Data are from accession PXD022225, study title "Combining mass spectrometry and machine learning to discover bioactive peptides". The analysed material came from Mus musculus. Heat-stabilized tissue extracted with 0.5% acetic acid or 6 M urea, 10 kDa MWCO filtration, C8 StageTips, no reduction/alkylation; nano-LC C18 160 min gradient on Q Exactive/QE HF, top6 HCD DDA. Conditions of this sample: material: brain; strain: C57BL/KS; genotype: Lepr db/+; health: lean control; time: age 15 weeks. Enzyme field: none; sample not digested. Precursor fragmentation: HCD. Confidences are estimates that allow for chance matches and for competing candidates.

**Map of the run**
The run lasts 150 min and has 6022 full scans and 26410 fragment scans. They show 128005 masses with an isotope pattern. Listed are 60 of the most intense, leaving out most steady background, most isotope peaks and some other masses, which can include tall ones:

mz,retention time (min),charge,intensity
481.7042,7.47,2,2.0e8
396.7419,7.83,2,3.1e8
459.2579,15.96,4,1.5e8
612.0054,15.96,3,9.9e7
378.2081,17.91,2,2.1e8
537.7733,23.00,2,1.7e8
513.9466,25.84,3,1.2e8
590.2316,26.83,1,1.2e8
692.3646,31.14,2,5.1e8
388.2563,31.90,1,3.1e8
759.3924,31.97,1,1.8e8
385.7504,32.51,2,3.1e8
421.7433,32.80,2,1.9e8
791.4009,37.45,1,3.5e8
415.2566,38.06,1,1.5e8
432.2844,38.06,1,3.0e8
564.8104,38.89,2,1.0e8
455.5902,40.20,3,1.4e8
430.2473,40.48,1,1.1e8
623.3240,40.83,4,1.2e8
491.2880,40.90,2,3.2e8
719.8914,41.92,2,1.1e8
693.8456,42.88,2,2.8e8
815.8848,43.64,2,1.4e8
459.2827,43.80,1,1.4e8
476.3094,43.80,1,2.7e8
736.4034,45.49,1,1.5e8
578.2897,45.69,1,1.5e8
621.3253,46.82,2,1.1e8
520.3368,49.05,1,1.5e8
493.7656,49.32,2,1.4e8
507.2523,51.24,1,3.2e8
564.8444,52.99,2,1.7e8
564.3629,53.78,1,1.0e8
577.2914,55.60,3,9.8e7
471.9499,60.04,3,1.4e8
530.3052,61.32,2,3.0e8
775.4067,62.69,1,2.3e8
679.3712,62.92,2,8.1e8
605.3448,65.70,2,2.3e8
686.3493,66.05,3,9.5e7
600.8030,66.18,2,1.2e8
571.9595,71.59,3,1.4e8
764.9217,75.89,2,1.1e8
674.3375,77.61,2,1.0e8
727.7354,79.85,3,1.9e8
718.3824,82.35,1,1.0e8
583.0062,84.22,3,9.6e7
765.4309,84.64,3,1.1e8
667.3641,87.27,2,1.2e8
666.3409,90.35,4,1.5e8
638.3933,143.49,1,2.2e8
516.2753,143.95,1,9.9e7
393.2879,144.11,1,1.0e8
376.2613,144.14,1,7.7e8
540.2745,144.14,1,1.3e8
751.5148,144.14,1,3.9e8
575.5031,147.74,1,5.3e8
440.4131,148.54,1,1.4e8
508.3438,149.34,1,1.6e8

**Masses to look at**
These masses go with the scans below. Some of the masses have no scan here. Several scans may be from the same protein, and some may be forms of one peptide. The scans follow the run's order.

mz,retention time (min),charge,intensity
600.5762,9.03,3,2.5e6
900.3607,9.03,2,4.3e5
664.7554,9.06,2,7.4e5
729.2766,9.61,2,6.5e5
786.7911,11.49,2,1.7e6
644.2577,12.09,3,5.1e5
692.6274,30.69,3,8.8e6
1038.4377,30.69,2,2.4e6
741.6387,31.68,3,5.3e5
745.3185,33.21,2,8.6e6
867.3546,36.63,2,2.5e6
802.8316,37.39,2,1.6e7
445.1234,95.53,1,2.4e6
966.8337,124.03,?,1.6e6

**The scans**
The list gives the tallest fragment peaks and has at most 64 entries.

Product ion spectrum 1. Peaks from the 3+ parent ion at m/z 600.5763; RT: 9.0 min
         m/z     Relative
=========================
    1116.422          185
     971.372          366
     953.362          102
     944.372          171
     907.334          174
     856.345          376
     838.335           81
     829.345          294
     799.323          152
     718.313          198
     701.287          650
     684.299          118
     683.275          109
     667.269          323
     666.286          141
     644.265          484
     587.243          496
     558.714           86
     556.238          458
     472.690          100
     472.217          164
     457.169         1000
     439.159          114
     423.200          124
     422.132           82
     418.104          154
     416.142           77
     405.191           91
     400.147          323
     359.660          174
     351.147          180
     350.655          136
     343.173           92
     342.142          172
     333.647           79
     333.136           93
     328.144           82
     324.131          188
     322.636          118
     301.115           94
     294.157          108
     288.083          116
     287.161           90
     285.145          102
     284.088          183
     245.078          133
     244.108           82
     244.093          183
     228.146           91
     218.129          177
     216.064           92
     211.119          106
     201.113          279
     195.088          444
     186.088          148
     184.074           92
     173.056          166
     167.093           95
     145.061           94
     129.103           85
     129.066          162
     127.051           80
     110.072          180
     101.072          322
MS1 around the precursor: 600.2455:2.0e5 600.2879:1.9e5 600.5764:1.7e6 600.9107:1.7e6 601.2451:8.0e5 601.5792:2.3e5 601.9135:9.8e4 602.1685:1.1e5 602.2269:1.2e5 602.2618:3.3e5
Assigned peaks: imm. Q = 101.072, imm. H = 110.072, int(DG-CO) = 145.061, int(GH-CO) = 167.093, int(DG) = 173.056, int(GQ) = 186.088, int(GH) = 195.088, b2-NH3 = 211.119, b2 = 228.146, int(QD) = 244.093, y2-H2O = 245.078, int(DGD) = 288.083, int(VGH) = 294.157, int(GQD) = 301.115, b6^2 = 322.636, int(GHE) = 324.131, y6-H2O^2 = 333.647, b7-H2O^2 = 342.142, b3 = 343.173, b7^2 = 351.147, y3 = 400.147, int(QDGD) = 416.142, int(VGHE) = 423.200, y4-H2O = 439.159, y4 = 457.169, b4 = 472.217, b9^2 = 472.690, y5 = 556.238, b11^2 = 558.714, b5 = 587.243, b6 = 644.265, y6-H2O = 666.286, y6-NH3 = 667.269, b7-H2O = 683.275, y6 = 684.299, b7 = 701.287, y7 = 799.323, b8 = 829.345, y8-H2O = 838.335, y8 = 856.345, b9 = 944.372, y9-H2O = 953.362, y9 = 971.372, b11 = 1116.422
Candidate: ARDEDGGQDGDQVGHED - 0.99

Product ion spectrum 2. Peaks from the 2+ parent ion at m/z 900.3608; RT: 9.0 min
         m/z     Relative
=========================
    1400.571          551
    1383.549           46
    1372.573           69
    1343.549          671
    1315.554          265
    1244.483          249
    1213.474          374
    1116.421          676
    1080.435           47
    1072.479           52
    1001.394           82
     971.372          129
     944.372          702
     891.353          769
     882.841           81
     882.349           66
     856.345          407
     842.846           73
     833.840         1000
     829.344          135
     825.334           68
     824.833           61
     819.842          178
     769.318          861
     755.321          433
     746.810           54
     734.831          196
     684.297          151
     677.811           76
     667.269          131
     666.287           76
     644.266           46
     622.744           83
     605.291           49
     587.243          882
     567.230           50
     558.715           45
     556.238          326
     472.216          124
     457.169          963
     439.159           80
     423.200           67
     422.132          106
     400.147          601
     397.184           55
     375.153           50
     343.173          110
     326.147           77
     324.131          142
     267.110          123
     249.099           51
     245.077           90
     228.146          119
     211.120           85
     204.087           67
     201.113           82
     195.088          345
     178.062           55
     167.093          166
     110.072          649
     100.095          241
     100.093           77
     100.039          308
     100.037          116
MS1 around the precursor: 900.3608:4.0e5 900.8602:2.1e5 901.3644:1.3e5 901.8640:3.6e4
Same neutral mass as scan 1, in a different charge state and at about the same time. Shared peaks include scan 1's b11, b11^2, y3, y4, y5, y6, y8 and y9.
Assigned peaks: imm. H = 110.072, int(GH-CO) = 167.093, int(GH) = 195.088, b2-NH3 = 211.120, b2 = 228.146, y2-H2O = 245.077, int(HE-H2O) = 249.099, int(HE) = 267.110, int(GHE) = 324.131, b3-NH3 = 326.147, b3 = 343.173, y3 = 400.147, int(VGHE) = 423.200, y4-H2O = 439.159, y4 = 457.169, b4 = 472.216, y5 = 556.238, b11^2 = 558.715, b5 = 587.243, b12^2 = 622.744, b6 = 644.266, y6-H2O = 666.287, y6-NH3 = 667.269, y6 = 684.297, b15^2 = 769.318, b16-H2O^2 = 824.833, b16-NH3^2 = 825.334, b8 = 829.344, b16^2 = 833.840, y8 = 856.345, parent-H2O^2 = 891.353, b9 = 944.372, y9 = 971.372, b10 = 1001.394, b11 = 1116.421, y12 = 1213.474, b12 = 1244.483, a13 = 1315.554, b13 = 1343.549, a14 = 1372.573, b14-NH3 = 1383.549, b14 = 1400.571
Candidate: ARDEDGGQDGDQVGHED - 0.99

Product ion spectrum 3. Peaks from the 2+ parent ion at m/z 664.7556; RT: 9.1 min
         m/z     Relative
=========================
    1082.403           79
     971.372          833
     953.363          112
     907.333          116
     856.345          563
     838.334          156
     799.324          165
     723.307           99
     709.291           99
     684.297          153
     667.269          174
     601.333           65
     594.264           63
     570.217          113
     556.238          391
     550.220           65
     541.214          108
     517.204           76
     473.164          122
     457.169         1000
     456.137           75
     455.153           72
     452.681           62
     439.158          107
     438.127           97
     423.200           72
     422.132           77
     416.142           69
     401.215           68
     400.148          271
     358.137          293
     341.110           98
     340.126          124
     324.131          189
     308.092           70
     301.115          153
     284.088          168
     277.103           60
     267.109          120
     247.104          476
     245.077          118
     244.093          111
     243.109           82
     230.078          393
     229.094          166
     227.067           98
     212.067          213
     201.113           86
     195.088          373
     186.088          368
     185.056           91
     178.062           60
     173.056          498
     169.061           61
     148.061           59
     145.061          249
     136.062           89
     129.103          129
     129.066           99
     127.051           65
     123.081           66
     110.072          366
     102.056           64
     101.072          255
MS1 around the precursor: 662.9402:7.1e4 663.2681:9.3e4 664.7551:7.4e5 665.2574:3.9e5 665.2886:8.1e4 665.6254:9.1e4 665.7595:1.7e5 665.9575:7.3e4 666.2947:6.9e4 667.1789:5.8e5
Compared with scan 2, the neutral mass is about 471.21 Da lighter. The peaks in common include scan 2's y3, y4, y5, y6, y8 and y9. Moved by the same mass: scan 2's b6 to 173.056 (b2 here), b8 to 358.137 (b4 here), b9 to 473.164 (b5 here).
Assigned peaks: imm. Q = 101.072, imm. E = 102.056, imm. H = 110.072, a2 = 145.061, b2 = 173.056, int(GQ) = 186.088, int(GH) = 195.088, b3-H2O = 212.067, b3 = 230.078, int(GGQ) = 243.109, int(QD) = 244.093, y2-H2O = 245.077, int(HE) = 267.109, int(GQD) = 301.115, int(GHE) = 324.131, b4-H2O = 340.126, b4-NH3 = 341.110, b4 = 358.137, y3 = 400.148, int(QDGD) = 416.142, int(VGHE) = 423.200, y4-H2O = 439.158, b5-H2O = 455.153, b5-NH3 = 456.137, y4 = 457.169, b5 = 473.164, y10-H2O^2 = 541.214, y10^2 = 550.220, y5 = 556.238, y11-NH3^2 = 570.217, y6-NH3 = 667.269, y6 = 684.297, y7 = 799.324, y8-H2O = 838.334, y8 = 856.345, y9-H2O = 953.363, y9 = 971.372, y10-NH3 = 1082.403
Candidate: DGGQDGDQVGHED - 0.99

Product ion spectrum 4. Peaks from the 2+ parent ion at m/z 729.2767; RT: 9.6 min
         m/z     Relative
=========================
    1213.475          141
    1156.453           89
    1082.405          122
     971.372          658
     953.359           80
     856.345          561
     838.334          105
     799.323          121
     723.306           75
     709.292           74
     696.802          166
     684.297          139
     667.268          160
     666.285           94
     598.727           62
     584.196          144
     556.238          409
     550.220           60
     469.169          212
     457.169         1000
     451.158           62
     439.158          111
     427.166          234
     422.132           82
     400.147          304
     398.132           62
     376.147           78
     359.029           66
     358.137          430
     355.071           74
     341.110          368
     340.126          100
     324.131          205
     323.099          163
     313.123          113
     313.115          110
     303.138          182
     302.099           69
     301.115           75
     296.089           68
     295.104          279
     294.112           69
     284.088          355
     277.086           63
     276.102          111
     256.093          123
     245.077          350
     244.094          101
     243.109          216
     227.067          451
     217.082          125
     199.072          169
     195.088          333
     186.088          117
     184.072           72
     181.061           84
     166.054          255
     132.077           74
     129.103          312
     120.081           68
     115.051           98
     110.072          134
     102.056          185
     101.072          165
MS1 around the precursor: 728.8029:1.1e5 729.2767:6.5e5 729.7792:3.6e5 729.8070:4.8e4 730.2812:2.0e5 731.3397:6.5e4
Compared with scan 3, this peptide measures about 129.04 Da heavier. Shared peaks include scan 3's y3, y4, y5, y6, y7, y8, y9 and y10^2. Moved by the same mass: that scan's b2 to 302.099 (b3 here).
Assigned peaks: imm. Q = 101.072, a1 = 102.056, imm. H = 110.072, int(GG) = 115.051, int(GQ) = 186.088, int(GH) = 195.088, a2 = 217.082, b2-H2O = 227.067, int(GGQ) = 243.109, int(QD) = 244.094, b2 = 245.077, b3-H2O = 284.088, int(GQD) = 301.115, b3 = 302.099, int(GHE) = 324.131, b4-H2O = 341.110, int(DGGQ) = 358.137, y3 = 400.147, y4-H2O = 439.158, y4 = 457.169, b5-H2O = 469.169, y10^2 = 550.220, y5 = 556.238, b6-H2O = 584.196, y12-NH3^2 = 598.727, y6-H2O = 666.285, y6-NH3 = 667.268, y6 = 684.297, y7 = 799.323, y8-H2O = 838.334, y8 = 856.345, y9-H2O = 953.359, y9 = 971.372, y10-NH3 = 1082.405, y11 = 1156.453, y12 = 1213.475
Candidate: EDGGQDGDQVGHED - 0.99

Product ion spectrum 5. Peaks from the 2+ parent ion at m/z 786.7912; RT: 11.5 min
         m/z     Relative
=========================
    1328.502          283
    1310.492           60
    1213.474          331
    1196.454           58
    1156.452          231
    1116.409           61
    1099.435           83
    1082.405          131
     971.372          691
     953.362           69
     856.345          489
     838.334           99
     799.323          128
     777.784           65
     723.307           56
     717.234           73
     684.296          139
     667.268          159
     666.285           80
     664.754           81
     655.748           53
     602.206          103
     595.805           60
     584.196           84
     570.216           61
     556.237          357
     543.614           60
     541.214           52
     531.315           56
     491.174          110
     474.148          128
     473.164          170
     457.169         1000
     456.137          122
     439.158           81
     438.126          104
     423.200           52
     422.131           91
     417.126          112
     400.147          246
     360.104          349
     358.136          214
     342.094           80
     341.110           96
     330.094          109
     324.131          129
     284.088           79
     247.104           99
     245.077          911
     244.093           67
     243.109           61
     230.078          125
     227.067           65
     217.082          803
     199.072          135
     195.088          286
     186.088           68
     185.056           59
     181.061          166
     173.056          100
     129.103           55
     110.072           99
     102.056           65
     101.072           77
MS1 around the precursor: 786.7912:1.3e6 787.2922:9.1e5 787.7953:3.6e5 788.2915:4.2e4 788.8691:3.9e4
Compared with scan 4, the neutral mass is about 115.03 Da heavier. Shared peaks include scan 4's y4, y5, y6, y7, y8, y9, y11 and y12. Shifted by that mass: that scan's b2 to 360.104 (b3 here), b3 to 417.126 (b4 here).
Assigned peaks: imm. Q = 101.072, imm. E = 102.056, imm. H = 110.072, int(DG) = 173.056, int(GQ) = 186.088, int(GH) = 195.088, a2 = 217.082, b2-H2O = 227.067, int(DGG) = 230.078, int(GGQ) = 243.109, int(QD) = 244.093, b2 = 245.077, int(GHE) = 324.131, b3-H2O = 342.094, int(DGGQ) = 358.136, b3 = 360.104, y3 = 400.147, b4 = 417.126, int(VGHE) = 423.200, y4-H2O = 439.158, b5-H2O = 456.137, y4 = 457.169, b5 = 474.148, y10-H2O^2 = 541.214, y5 = 556.237, y11-NH3^2 = 570.216, b6-H2O = 584.196, b6 = 602.206, b13^2 = 655.748, y13^2 = 664.754, y6-H2O = 666.285, y6-NH3 = 667.268, y6 = 684.296, b7 = 717.234, parent-H2O^2 = 777.784, y7 = 799.323, y8-H2O = 838.334, y8 = 856.345, y9-H2O = 953.362, y9 = 971.372, y10-NH3 = 1082.405, y10 = 1099.435, b11 = 1116.409, y11 = 1156.452, y12-NH3 = 1196.454, y12 = 1213.474, b13 = 1310.492, y13 = 1328.502
Candidate: DEDGGQDGDQVGHED - 0.99

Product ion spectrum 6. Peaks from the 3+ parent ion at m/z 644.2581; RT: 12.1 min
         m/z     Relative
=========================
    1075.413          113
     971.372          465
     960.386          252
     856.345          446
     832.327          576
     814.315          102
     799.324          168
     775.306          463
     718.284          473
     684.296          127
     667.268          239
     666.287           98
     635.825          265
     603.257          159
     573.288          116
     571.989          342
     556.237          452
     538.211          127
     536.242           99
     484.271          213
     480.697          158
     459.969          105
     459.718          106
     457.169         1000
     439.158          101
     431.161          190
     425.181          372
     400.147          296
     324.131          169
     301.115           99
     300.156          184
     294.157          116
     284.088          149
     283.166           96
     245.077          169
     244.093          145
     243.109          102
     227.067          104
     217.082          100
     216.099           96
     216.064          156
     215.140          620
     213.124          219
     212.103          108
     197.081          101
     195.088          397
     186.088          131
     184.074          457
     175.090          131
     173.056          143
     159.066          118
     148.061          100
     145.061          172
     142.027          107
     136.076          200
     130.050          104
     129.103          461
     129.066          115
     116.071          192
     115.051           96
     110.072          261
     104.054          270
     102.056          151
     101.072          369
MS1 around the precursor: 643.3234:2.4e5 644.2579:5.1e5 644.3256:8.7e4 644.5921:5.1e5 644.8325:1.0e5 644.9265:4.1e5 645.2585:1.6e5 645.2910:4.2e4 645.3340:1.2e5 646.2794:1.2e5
Compared with scan 1, this peptide measures about 131.05 Da heavier. Recurring here: scan 1's y3, y4, y5, y6, y7, y8 and y9. Shifted by that mass: scan 1's b4 to 603.257 (b5 here), b5 to 718.284 (b6 here), b6 to 775.306 (b7 here), b7 to 832.327 (b8 here), b8 to 960.386 (b9 here).
Assigned peaks: imm. Q = 101.072, imm. E = 102.056, imm. M = 104.054, imm. H = 110.072, int(GG) = 115.051, int(DG-CO) = 145.061, int(DG) = 173.056, a2 = 175.090, int(GQ) = 186.088, int(GH) = 195.088, int(QD-CO) = 216.099, int(GGQ) = 243.109, int(QD) = 244.093, y2-H2O = 245.077, int(VGH) = 294.157, int(GQD) = 301.115, int(GHE) = 324.131, y3 = 400.147, y4-H2O = 439.158, y4 = 457.169, b9^2 = 480.697, b10^2 = 538.211, y5 = 556.237, b5 = 603.257, y6-H2O = 666.287, y6-NH3 = 667.268, y6 = 684.296, b6 = 718.284, b7 = 775.306, y7 = 799.324, b8-H2O = 814.315, b8 = 832.327, y8 = 856.345, b9 = 960.386, y9 = 971.372, b10 = 1075.413
Candidate: MARDEDGGQDGDQVGHED - 0.99

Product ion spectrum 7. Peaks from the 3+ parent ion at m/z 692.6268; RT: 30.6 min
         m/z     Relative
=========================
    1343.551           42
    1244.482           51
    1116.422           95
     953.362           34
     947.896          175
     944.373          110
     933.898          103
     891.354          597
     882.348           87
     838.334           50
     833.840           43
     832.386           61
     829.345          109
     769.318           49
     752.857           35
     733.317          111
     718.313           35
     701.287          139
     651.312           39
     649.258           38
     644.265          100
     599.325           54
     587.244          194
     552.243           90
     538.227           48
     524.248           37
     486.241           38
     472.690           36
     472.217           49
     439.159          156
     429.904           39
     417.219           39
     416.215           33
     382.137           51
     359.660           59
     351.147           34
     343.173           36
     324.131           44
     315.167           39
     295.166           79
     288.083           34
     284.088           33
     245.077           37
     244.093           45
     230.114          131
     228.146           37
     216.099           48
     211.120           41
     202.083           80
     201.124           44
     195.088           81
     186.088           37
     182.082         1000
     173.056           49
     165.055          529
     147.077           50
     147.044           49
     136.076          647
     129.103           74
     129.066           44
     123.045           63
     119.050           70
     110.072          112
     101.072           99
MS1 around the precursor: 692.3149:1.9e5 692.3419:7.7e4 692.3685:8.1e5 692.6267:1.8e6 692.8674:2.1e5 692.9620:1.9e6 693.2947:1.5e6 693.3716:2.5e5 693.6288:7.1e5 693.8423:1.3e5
Relative to scan 1, this peptide measures about 276.15 Da heavier. Recurring here: that scan's b5, b6, b7, b7^2, b8, b9, b9^2 and b11. Shifted by that mass: scan 1's y4 to 733.317 (y6 here), y5 to 832.386 (y7 here).
Assigned peaks: imm. Q = 101.072, imm. H = 110.072, imm. Y = 136.076, int(DG) = 173.056, y1 = 182.082, int(GQ) = 186.088, int(GH) = 195.088, b2-NH3 = 211.120, int(QD-CO) = 216.099, b2 = 228.146, int(QD) = 244.093, int(DE) = 245.077, int(DGD) = 288.083, y2 = 295.166, int(GHE) = 324.131, b3 = 343.173, b7^2 = 351.147, int(HED) = 382.137, int(GHED) = 439.159, b4 = 472.217, b9^2 = 472.690, b5 = 587.244, b6 = 644.265, b7 = 701.287, y6 = 733.317, b15^2 = 769.318, b8 = 829.345, y7 = 832.386, b16^2 = 833.840, b17-H2O^2 = 882.348, b17^2 = 891.354, b9 = 944.373, b18^2 = 947.896, b11 = 1116.422, b12 = 1244.482, b13 = 1343.551
Candidate: ARDEDGGQDGDQVGHEDLY - 0.99

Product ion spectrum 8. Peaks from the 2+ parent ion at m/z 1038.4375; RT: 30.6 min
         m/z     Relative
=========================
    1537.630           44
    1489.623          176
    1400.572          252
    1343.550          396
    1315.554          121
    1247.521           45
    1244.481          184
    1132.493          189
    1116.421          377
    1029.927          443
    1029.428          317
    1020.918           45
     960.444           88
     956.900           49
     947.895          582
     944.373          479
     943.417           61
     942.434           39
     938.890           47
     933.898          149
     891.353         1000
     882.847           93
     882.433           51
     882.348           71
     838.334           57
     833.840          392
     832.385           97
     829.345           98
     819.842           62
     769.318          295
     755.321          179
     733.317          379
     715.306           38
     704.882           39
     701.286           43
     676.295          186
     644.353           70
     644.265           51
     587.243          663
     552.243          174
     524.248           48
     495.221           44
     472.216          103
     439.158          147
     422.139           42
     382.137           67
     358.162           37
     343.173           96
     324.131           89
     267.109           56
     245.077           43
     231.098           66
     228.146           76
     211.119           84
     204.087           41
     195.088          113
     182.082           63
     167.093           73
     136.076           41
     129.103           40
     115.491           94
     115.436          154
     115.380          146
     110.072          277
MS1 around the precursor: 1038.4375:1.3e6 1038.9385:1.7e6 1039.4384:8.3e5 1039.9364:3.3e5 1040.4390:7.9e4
Same neutral mass as scan 7, at another charge and at about the same time. Recurring here: that scan's b13, b15^2, b16^2, b17^2, b18^2, y1, y6 and y7.
Assigned peaks: imm. H = 110.072, imm. Y = 136.076, int(GH-CO) = 167.093, y1 = 182.082, int(GH) = 195.088, b2-NH3 = 211.119, b2 = 228.146, int(DE) = 245.077, int(HE) = 267.109, int(GHE) = 324.131, b3 = 343.173, int(EDL) = 358.162, int(HED) = 382.137, int(GHED) = 439.158, b4 = 472.216, int(HEDL) = 495.221, b5 = 587.243, b6 = 644.265, y5 = 676.295, b7 = 701.286, y6-H2O = 715.306, y6 = 733.317, b15^2 = 769.318, b8 = 829.345, y7 = 832.385, b16^2 = 833.840, b17-H2O^2 = 882.348, b17-NH3^2 = 882.847, b17^2 = 891.353, b18-H2O^2 = 938.890, y8-H2O = 942.434, y8-NH3 = 943.417, b9 = 944.373, b18^2 = 947.895, y8 = 960.444, parent-H2O^2 = 1029.428, parent-NH3^2 = 1029.927, b11 = 1116.421, y10 = 1132.493, b12 = 1244.481, y11 = 1247.521, a13 = 1315.554, b13 = 1343.550, b14 = 1400.572, y14 = 1489.623, b15 = 1537.630
Candidate: ARDEDGGQDGDQVGHEDLY - 0.99

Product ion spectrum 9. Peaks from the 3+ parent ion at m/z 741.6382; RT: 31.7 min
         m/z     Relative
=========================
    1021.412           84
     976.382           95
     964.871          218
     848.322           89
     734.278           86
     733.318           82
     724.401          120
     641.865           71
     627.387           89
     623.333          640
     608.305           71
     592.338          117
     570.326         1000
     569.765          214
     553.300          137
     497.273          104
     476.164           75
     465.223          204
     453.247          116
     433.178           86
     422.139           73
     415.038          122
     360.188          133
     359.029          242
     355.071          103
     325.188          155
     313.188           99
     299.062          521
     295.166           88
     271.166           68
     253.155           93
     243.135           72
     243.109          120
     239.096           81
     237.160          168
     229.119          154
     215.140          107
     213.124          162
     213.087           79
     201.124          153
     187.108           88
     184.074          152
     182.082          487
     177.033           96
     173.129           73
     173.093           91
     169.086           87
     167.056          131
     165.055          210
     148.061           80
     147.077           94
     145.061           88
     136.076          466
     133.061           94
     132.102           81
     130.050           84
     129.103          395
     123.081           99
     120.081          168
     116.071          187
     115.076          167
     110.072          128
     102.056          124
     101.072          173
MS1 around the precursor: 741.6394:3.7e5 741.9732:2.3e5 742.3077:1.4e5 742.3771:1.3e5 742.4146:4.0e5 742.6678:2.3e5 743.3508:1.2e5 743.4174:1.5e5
Against scan 8, the neutral mass is about 147.03 Da heavier. The peaks in common include scan 8's y1 and y6. Shifted by that mass, divided by the ion's charge: scan 8's b5 to 734.278 (b6 here), b7 to 848.322 (b8 here), b8 to 976.382 (b9 here), b17^2 to 964.871 (b18^2 here), b18^2 to 1021.412 (b19^2 here).
Assigned peaks: imm. Q = 101.072, imm. E = 102.056, imm. H = 110.072, imm. Y = 136.076, y1 = 182.082, y2 = 295.166, y6 = 733.318, b6 = 734.278, b8 = 848.322, b18^2 = 964.871, b9 = 976.382, b19^2 = 1021.412
Candidate: M[Oxidation]ARDEDGGQDGDQVGHEDLY - 0.90

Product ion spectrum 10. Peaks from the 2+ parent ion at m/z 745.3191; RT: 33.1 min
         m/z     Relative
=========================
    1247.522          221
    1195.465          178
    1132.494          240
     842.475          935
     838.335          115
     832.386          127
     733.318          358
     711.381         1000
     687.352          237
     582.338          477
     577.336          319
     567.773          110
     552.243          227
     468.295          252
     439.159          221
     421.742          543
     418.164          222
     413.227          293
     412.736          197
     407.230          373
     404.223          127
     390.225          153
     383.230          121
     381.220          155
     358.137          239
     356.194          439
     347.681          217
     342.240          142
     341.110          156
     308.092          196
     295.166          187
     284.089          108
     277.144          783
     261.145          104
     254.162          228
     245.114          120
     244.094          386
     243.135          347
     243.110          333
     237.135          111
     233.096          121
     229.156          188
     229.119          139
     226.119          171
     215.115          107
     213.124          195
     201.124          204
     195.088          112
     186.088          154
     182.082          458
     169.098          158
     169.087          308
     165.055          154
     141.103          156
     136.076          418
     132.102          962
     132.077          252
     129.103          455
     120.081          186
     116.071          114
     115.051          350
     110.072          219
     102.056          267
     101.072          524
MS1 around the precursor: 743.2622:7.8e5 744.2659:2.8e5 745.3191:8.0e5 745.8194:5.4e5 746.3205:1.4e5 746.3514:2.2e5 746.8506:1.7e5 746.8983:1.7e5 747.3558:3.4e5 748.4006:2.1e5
Relative to scan 7, this peptide measures about 586.23 Da lighter. Recurring here: scan 7's y1, y2, y6 and y7. Shifted by that mass: scan 7's b7 to 115.051 (b2 here), b8 to 243.110 (b3 here), b9 to 358.137 (b4 here).
Assigned peaks: imm. Q = 101.072, imm. E = 102.056, imm. H = 110.072, b2 = 115.051, imm. Y = 136.076, y1 = 182.082, a3 = 215.115, b3 = 243.110, y2 = 295.166, b4-NH3 = 341.110, b4 = 358.137, int(GHED) = 439.159, y6 = 733.318, y7 = 832.386, y10 = 1132.494, b12 = 1195.465, y11 = 1247.522
Candidate: GGQDGDQVGHEDLY - 0.99

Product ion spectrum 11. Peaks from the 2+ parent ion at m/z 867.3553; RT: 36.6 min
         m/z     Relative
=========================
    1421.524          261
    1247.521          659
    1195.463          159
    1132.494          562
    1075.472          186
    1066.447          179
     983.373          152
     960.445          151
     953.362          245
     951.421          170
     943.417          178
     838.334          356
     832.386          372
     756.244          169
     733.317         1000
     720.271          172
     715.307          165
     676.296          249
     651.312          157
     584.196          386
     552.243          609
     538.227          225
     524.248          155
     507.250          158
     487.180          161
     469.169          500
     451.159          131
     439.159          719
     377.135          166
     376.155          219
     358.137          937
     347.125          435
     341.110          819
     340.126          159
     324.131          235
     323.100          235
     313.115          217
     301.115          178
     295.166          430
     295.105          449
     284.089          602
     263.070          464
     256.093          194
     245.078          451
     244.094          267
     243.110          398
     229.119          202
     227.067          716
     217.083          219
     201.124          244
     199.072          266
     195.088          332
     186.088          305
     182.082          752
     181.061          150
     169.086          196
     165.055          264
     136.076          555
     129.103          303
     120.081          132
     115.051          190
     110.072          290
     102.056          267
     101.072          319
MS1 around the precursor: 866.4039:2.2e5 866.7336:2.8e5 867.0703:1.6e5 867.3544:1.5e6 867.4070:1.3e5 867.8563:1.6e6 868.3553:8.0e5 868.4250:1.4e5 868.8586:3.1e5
Against scan 10, this peptide measures about 244.07 Da heavier. Shared peaks include that scan's y1, y2, y6, y7, y10 and y11. Moved by the same mass: scan 10's b3 to 487.180 (b5 here).
Assigned peaks: imm. Q = 101.072, a1 = 102.056, imm. H = 110.072, int(GG) = 115.051, imm. Y = 136.076, y1 = 182.082, int(GQ) = 186.088, int(GH) = 195.088, int(DL-CO) = 201.124, a2 = 217.083, b2-H2O = 227.067, int(DL) = 229.119, int(GGQ) = 243.110, int(QD) = 244.094, b2 = 245.078, b3-H2O = 284.089, y2 = 295.166, int(GQD) = 301.115, int(GHE) = 324.131, b4-H2O = 341.110, int(DGGQ) = 358.137, int(GHED) = 439.159, b5-H2O = 469.169, b5 = 487.180, b6-H2O = 584.196, y5 = 676.296, y6-H2O = 715.307, b14^2 = 720.271, y6 = 733.317, b8-H2O = 756.244, y7 = 832.386, y8-NH3 = 943.417, y8 = 960.445, b10-H2O = 983.373, y9 = 1075.472, y10 = 1132.494, b12 = 1195.463, y11 = 1247.521, b14-H2O = 1421.524
Candidate: EDGGQDGDQVGHEDLY - 0.99

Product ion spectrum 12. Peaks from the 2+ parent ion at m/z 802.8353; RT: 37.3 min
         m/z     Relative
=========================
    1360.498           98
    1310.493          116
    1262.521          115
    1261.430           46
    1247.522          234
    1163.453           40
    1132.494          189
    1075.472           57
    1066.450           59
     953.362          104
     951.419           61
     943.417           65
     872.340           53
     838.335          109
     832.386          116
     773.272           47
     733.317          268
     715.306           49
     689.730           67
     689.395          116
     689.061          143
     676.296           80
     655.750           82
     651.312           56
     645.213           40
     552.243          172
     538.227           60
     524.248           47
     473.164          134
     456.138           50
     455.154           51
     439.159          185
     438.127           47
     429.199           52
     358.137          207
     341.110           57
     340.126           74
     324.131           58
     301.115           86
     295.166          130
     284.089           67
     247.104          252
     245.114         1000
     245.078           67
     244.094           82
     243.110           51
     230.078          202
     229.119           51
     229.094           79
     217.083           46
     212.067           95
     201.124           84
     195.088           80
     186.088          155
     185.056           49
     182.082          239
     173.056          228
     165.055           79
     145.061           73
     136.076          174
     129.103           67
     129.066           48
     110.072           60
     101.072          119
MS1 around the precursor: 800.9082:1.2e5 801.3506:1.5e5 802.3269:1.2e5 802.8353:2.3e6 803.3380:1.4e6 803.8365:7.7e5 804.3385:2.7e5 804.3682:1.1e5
Compared with scan 10, the neutral mass is about 115.03 Da heavier. Shared peaks include that scan's y1, y2, y6, y7, y10 and y11. Moved by the same mass: scan 10's b2 to 230.078 (b3 here), b3 to 358.137 (b4 here), b4 to 473.164 (b5 here), b12 to 1310.493 (b13 here).
Assigned peaks: imm. Q = 101.072, imm. H = 110.072, imm. Y = 136.076, a2 = 145.061, b2 = 173.056, y1 = 182.082, int(GQ) = 186.088, int(GH) = 195.088, int(DL-CO) = 201.124, b3-H2O = 212.067, int(ED-CO) = 217.083, int(DL) = 229.119, b3 = 230.078, int(GGQ) = 243.110, int(QD) = 244.094, int(ED) = 245.078, y2 = 295.166, int(GQD) = 301.115, int(GHE) = 324.131, b4-H2O = 340.126, b4-NH3 = 341.110, b4 = 358.137, int(GHED) = 439.159, b5-H2O = 455.154, b5-NH3 = 456.138, b5 = 473.164, b7 = 645.213, b13^2 = 655.750, y5 = 676.296, y6-H2O = 715.306, y6 = 733.317, b8 = 773.272, y7 = 832.386, b9 = 872.340, y8-NH3 = 943.417, y9 = 1075.472, y10 = 1132.494, y11 = 1247.522, b13 = 1310.493
Candidate: DGGQDGDQVGHEDLY - 0.99

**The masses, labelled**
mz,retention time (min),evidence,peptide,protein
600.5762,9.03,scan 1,ARDEDGGQDGDQVGHED,Pdyn
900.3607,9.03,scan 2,ARDEDGGQDGDQVGHED,Pdyn
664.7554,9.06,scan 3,DGGQDGDQVGHED,Pdyn
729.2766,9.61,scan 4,EDGGQDGDQVGHED,Pdyn
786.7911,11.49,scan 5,DEDGGQDGDQVGHED,Pdyn
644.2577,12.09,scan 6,MARDEDGGQDGDQVGHED,Pdyn
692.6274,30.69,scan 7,ARDEDGGQDGDQVGHEDLY,Pdyn
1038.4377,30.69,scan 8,ARDEDGGQDGDQVGHEDLY,Pdyn
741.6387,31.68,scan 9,M[Oxidation]ARDEDGGQDGDQVGHEDLY,Pdyn
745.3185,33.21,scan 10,GGQDGDQVGHEDLY,Pdyn
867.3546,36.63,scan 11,EDGGQDGDQVGHEDLY,Pdyn
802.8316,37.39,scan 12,DGGQDGDQVGHEDLY,Pdyn
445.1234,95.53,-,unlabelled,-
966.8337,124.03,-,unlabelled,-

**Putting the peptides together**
- Scans 1, 2, 3, 4, 5, 6, 7, 8, 9, 10, 11 and 12: 10 peptides of Proenkephalin-B (Pdyn, O35417). These scans cover residues 180-199 of its 248 residues.